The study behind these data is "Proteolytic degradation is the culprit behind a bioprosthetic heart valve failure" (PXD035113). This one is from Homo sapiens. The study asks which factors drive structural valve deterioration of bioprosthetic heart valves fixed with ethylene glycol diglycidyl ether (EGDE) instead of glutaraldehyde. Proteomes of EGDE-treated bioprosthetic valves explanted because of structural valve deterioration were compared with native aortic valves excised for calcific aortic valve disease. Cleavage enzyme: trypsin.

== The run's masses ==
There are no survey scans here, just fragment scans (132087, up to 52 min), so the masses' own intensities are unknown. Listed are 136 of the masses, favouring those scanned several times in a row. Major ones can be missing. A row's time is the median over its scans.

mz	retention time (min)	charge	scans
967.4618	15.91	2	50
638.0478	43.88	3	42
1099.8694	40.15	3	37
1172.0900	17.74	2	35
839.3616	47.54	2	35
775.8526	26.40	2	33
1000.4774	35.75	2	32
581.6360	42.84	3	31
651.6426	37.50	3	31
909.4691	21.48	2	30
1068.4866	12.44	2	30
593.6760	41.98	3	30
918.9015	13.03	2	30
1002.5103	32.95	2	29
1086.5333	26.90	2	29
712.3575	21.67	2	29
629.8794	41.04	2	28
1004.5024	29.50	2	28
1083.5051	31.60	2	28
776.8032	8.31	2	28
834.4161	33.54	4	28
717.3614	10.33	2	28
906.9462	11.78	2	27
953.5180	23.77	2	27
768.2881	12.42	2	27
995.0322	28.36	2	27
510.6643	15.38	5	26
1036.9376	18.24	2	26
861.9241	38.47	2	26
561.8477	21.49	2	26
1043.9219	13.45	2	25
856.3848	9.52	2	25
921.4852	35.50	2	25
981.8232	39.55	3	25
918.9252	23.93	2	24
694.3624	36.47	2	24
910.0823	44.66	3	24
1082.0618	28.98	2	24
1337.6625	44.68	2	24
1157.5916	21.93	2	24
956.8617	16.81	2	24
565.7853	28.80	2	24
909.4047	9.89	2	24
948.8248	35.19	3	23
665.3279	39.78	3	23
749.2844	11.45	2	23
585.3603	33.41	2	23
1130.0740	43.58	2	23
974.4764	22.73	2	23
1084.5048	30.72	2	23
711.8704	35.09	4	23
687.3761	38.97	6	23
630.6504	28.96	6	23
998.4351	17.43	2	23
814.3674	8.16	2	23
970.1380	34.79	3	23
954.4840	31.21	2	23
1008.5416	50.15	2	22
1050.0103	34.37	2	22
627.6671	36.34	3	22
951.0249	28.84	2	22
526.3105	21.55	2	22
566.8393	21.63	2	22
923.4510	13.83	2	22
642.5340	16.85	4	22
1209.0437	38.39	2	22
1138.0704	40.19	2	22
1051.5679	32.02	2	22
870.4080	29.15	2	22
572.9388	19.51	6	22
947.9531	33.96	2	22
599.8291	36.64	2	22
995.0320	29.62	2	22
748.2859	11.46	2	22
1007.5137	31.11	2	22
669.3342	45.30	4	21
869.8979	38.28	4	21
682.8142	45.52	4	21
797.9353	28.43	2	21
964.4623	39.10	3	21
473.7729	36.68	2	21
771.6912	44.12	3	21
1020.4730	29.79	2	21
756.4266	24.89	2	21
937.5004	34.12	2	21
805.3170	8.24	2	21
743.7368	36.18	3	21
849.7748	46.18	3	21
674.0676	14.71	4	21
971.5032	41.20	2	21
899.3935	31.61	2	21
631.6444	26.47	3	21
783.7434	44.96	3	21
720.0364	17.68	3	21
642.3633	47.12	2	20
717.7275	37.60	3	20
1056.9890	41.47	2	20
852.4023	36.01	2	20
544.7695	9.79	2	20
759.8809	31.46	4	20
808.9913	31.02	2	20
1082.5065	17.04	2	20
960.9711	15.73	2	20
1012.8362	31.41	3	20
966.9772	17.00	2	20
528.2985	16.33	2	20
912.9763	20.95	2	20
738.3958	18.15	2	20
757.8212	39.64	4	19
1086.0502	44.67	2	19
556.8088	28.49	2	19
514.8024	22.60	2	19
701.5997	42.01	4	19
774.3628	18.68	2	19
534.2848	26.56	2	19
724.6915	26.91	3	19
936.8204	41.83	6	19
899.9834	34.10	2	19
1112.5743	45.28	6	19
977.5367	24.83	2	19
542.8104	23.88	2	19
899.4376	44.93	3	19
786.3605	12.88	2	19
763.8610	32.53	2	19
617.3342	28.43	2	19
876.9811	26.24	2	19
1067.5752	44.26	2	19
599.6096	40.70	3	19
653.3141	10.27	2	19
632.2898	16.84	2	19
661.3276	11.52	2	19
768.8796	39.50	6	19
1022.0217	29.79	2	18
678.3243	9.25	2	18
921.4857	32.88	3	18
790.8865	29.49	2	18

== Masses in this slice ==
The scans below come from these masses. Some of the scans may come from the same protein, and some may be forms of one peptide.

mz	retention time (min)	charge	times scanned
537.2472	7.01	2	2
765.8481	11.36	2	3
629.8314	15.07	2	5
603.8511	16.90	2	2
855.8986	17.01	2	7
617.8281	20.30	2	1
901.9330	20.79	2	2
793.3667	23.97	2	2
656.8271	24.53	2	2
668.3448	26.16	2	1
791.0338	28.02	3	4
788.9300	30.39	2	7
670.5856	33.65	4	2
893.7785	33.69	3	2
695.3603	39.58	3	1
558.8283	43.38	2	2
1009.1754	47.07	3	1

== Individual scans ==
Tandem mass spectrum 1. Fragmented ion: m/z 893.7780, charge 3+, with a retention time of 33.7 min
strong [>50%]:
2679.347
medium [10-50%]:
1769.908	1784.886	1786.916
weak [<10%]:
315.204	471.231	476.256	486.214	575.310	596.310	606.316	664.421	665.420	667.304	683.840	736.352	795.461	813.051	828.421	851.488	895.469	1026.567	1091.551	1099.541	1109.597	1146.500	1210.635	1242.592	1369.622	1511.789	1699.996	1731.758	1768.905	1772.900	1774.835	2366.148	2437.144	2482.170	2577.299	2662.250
Interpreted peaks: 315.204 is y3+; 664.421 is y6+; 1109.597 is y9+; 1210.635 is y10+
Proposed sequence: TPNWPDRDYPAGVTC[Carbamidomethyl]VWHIVAPK (0.60)

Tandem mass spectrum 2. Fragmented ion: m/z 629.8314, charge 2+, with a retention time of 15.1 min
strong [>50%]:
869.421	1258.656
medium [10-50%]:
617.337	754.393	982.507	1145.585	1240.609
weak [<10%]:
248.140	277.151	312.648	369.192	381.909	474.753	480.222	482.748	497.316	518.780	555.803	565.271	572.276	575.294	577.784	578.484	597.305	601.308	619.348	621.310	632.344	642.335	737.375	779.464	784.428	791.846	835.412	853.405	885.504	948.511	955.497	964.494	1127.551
Interpreted peaks: 277.151 is b2+; 369.192 is y6-NH3++; 480.222 is int LDHN; 482.748 is y8-H2O++; 617.337 is y5+; 621.310 is parent-NH3++; 642.335 is b5+; 737.375 is y6-NH3+; 754.393 is y6+; 869.421 is y7+; 964.494 is y8-H2O+; 982.507 is y8+; 1127.551 is y9-H2O+; 1145.585 is y9+; 1258.656 is parent+
Proposed sequence: LYLDHNNLTR (0.99)

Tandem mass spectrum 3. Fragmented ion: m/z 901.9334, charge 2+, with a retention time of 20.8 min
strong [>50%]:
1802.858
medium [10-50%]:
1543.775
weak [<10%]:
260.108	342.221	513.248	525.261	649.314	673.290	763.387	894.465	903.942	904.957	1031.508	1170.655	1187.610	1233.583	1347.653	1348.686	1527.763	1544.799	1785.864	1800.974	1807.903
Interpreted peaks: 260.108 is b2+; 513.248 is b9++; 649.314 is y5+; 673.290 is b6+; 763.387 is y13-H2O++; 1031.508 is y8+; 1187.610 is y10+; 1233.583 is b11-H2O+; 1347.653 is y11+; 1543.775 is y13+; 1802.858 is parent+
Proposed sequence: C[Carbamidomethyl]VPVC[Carbamidomethyl]GVPREPFEEK (0.99)

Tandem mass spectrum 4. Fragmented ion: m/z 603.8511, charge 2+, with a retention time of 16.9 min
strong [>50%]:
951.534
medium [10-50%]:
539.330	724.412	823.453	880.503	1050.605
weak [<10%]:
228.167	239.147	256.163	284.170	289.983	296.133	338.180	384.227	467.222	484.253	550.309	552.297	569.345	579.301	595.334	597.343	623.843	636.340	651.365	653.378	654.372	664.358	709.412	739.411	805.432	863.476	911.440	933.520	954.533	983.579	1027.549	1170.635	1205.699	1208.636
Interpreted peaks: 228.167 is a3+; 256.163 is b3+; 595.334 is parent-NH3++; 739.411 is b8-NH3+; 933.520 is y8-H2O+; 951.534 is y8+; 1050.605 is y9+
Proposed sequence: VGVGIRSSYIR (0.60)

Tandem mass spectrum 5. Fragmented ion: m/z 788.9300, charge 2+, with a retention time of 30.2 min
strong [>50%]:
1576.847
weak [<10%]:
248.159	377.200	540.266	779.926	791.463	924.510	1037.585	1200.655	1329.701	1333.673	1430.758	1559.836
Interpreted peaks: 248.159 is y2+; 377.200 is y3+; 540.266 is y4+; 779.926 is parent-H2O++; 924.510 is b8+; 1037.585 is b9+; 1200.655 is b10+; 1329.701 is b11+; 1430.758 is b12+; 1576.847 is parent+
Proposed sequence: RPWNVASLIYETK (0.90)

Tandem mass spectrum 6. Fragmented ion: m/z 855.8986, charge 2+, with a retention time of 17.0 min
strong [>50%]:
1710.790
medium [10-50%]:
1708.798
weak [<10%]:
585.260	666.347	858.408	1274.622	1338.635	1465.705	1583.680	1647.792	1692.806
Interpreted peaks: 585.260 is b5+; 666.347 is y5+; 1274.622 is y11-CH4SO+; 1338.635 is y11+; 1710.790 is parent+
Proposed sequence: [Acetyl]-SDKPDM[Oxidation]AEIEKFDK (0.60)

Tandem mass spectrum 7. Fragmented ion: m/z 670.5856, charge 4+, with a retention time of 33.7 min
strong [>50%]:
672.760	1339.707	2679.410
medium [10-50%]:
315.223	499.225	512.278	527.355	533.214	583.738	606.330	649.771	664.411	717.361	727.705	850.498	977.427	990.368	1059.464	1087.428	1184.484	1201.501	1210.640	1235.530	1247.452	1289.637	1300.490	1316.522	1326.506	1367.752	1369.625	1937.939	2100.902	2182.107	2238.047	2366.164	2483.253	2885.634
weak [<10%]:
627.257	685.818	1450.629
Interpreted peaks: 499.225 is b4+; 512.278 is y14+++; 527.355 is y5+; 664.411 is y6+; 685.818 is b12++; 727.705 is y19+++; 850.498 is y7+; 1210.640 is y10+; 1289.637 is y22++
Proposed sequence: TPNWPDRDYPAGVTC[Carbamidomethyl]VWHIVAPK (0.90)

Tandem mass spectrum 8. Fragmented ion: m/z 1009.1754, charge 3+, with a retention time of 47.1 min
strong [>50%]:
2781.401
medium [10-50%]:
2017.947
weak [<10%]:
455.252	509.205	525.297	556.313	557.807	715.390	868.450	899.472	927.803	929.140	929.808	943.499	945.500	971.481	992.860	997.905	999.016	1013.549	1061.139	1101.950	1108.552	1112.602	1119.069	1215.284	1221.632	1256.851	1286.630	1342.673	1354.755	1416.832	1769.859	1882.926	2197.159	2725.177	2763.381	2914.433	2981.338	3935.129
Interpreted peaks: 556.313 is y10++; 899.472 is y8+; 927.803 is y24+++; 971.481 is y25+++; 1221.632 is y21++; 1342.673 is y23++; 2763.381 is y24-H2O+; 2781.401 is y24+
Proposed sequence: IMPLEDMNEFTTHILEVINAHMVLSK (0.60)

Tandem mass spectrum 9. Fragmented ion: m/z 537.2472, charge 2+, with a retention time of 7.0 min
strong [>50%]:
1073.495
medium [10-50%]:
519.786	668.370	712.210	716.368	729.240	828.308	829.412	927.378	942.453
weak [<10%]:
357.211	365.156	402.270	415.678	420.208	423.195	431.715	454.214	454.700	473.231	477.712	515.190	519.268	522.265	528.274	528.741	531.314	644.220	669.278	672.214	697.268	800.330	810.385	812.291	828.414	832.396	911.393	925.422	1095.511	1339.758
Interpreted peaks: 402.270 is y4+; 423.195 is int HEGV; 528.741 is parent-NH3++; 531.314 is y5+; 668.370 is y6+; 672.214 is b5+; 712.210 is b6-NH3+; 729.240 is b6+; 810.385 is y7-H2O+; 828.308 is b7+; 828.414 is y7+; 925.422 is y8-NH3+; 927.378 is b8+; 942.453 is y8+
Proposed sequence: MNC[Carbamidomethyl]HEGVVK (0.99)

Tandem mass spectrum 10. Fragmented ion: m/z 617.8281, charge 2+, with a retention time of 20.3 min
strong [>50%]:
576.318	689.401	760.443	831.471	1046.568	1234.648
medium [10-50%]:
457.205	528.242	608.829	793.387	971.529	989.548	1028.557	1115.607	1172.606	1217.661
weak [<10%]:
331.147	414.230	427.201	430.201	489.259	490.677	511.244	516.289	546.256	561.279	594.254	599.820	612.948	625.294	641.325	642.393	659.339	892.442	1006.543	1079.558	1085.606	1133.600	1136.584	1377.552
Interpreted peaks: 528.242 is b5-H2O+; 546.256 is b5+; 608.829 is parent-H2O++; 689.401 is y6+; 1028.557 is y9-H2O+; 1046.568 is y9+; 1115.607 is y10-H2O+; 1133.600 is y10+; 1234.648 is parent+
Proposed sequence: TSKNDVC[Carbamidomethyl]AVLK (0.90)

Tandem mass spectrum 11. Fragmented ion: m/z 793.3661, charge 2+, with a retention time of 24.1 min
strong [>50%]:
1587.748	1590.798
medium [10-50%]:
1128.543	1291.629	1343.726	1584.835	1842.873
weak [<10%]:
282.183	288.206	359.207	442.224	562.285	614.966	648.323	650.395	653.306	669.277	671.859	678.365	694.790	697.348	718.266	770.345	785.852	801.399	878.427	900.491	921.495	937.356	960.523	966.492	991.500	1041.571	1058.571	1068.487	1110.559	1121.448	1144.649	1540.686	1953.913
Interpreted peaks: none
Proposed sequence: no confident match

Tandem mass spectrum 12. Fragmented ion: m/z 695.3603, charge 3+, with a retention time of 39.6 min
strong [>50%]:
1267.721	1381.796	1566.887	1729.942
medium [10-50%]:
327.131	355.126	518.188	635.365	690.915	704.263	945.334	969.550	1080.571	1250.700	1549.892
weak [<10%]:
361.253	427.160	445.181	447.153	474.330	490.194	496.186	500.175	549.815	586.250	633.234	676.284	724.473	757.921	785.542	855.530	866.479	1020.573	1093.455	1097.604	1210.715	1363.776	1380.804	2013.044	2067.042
Interpreted peaks: 327.131 is a4+; 355.126 is b4+; 447.153 is int D[Dehydrated]GEY; 474.330 is y4+; 490.194 is a5+; 500.175 is b5-H2O+; 518.188 is b5+; 690.915 is y12++; 704.263 is b6+; 724.473 is y6+; 969.550 is y8+; 1080.571 is y9-NH3+; 1097.604 is y9+; 1210.715 is y10+; 1250.700 is y11-NH3+; 1267.721 is y11+; 1363.776 is y12-NH3+; 1380.804 is y12+; 1566.887 is y13+; 1729.942 is y14+; 2013.044 is y17+
Proposed sequence: AD[Dehydrated]GEYWLGLQNMHLLTLK (0.45); else ADGE[Dehydrated]YWLGLQNMHLLTLK (0.40)
These differ only in where the modification sits.

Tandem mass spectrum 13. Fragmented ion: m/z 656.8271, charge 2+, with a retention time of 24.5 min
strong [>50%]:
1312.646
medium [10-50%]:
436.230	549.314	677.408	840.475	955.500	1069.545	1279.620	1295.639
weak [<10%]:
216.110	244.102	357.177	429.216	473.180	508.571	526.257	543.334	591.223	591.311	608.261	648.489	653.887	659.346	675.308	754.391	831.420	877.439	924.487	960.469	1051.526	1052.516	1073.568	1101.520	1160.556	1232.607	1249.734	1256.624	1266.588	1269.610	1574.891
Interpreted peaks: 216.110 is a2+; 436.230 is y4+; 473.180 is b4+; 549.314 is y5+; 677.408 is y6+; 840.475 is y7+; 955.500 is y8+; 1051.526 is y9-H2O+; 1052.516 is y9-NH3+; 1069.545 is y9+; 1312.646 is parent+
Proposed sequence: GWNDYKLGFGR (0.99)

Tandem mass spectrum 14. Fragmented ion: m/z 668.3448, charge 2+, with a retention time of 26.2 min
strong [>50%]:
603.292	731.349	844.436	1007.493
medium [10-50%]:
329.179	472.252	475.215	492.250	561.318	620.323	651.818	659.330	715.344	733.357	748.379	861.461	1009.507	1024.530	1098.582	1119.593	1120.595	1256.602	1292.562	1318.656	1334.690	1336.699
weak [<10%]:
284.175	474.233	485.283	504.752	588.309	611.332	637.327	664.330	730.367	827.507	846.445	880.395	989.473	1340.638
Interpreted peaks: none
Proposed sequence: unknown

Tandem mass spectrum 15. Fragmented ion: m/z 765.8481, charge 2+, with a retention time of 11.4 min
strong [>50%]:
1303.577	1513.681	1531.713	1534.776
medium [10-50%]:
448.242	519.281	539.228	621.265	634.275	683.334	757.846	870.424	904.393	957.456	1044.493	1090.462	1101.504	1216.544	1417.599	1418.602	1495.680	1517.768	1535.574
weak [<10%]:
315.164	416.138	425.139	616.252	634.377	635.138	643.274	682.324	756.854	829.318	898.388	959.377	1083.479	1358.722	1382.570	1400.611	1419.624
Interpreted peaks: 315.164 is b3+; 448.242 is y4+; 519.281 is y5+; 643.274 is b7-H2O+; 756.854 is parent-H2O++; 870.424 is y8+; 957.456 is y9+; 1044.493 is y10+; 1083.479 is b11+; 1101.504 is y11+; 1216.544 is y12+; 1303.577 is y13+; 1417.599 is y14+; 1418.602 is y14+ isotope
Proposed sequence: INSDGSSTSYADSVK (0.99)

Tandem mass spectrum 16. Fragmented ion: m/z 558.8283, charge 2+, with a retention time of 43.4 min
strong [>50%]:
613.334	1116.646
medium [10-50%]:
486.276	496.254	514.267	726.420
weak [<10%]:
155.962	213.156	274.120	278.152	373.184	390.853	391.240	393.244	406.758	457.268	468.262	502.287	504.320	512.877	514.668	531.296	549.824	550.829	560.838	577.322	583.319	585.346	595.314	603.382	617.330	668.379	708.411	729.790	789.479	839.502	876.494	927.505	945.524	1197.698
Interpreted peaks: 278.152 is y2+; 391.240 is y3+; 504.320 is y4+; 514.267 is int ERVE; 549.824 is parent-H2O++; 595.314 is b5-H2O+; 613.334 is b5+; 708.411 is b6-H2O+; 726.420 is b6+; 839.502 is b7+; 1116.646 is parent+
Proposed sequence: VERVEIIMK (0.35)

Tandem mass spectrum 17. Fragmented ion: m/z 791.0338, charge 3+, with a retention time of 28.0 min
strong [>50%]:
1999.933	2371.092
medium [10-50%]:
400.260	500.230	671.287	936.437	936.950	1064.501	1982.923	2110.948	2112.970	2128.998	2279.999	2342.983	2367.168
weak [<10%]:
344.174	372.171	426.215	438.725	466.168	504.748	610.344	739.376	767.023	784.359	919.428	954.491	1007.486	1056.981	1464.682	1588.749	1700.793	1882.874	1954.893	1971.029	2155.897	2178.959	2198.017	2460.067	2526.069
Interpreted peaks: 344.174 is a2+; 372.171 is b2+; 426.215 is y3+; 438.725 is y7++; 500.230 is b3+; 610.344 is y5+; 671.287 is b5+; 739.376 is y6+; 784.359 is b6+; 936.437 is y16++; 1007.486 is y8+; 1064.501 is y18++; 1700.793 is y14+; 1982.923 is y17-NH3+; 1999.933 is y17+; 2110.948 is y18-NH3+; 2178.959 is b18-H2O+; 2371.092 is parent+
Proposed sequence: [Carbamidomethyl]-WQQGNIFSC[Carbamidomethyl]SVMHEALHNR (0.85)

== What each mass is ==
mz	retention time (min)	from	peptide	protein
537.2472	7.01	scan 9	MNC[Carbamidomethyl]HEGVVK	RNASE4
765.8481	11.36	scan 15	INSDGSSTSYADSVK	IGHV3-74
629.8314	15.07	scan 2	LYLDHNNLTR	FMOD
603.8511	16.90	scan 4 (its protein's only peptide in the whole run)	VGVGIRSSYIR (uncertain)	MCM5, if the peptide is right (rests on one peptide)
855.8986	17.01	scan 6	[Acetyl]-SDKPDM[Oxidation]AEIEKFDK (uncertain)	TMSB4X, if the peptide is right
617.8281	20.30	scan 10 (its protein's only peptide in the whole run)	TSKNDVC[Carbamidomethyl]AVLK	PKN2 (rests on one peptide)
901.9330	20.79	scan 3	C[Carbamidomethyl]VPVC[Carbamidomethyl]GVPREPFEEK	C1S
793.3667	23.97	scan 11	unassigned	-
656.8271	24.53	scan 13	GWNDYKLGFGR	MFAP4
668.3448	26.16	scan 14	unassigned	-
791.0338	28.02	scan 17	[Carbamidomethyl]-WQQGNIFSC[Carbamidomethyl]SVMHEALHNR	IGHG3
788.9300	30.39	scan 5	RPWNVASLIYETK	C9
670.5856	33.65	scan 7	TPNWPDRDYPAGVTC[Carbamidomethyl]VWHIVAPK	PCOLCE2
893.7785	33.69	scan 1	TPNWPDRDYPAGVTC[Carbamidomethyl]VWHIVAPK (uncertain)	PCOLCE2, if the peptide is right
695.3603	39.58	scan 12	AD[Dehydrated]GEYWLGLQNMHLLTLK (site uncertain)	MFAP4
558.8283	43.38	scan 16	VERVEIIMK (only a guess)	H6PD, if the peptide is right
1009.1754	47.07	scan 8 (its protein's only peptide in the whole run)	IMPLEDMNEFTTHILEVINAHMVLSK (uncertain)	RPA2, if the peptide is right (rests on one peptide)

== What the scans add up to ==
- Scans 12 and 13: 2 peptides of Microfibril-associated glycoprotein 4 (MFAP4, P55083). These scans cover residues 95-123 of its 255 residues.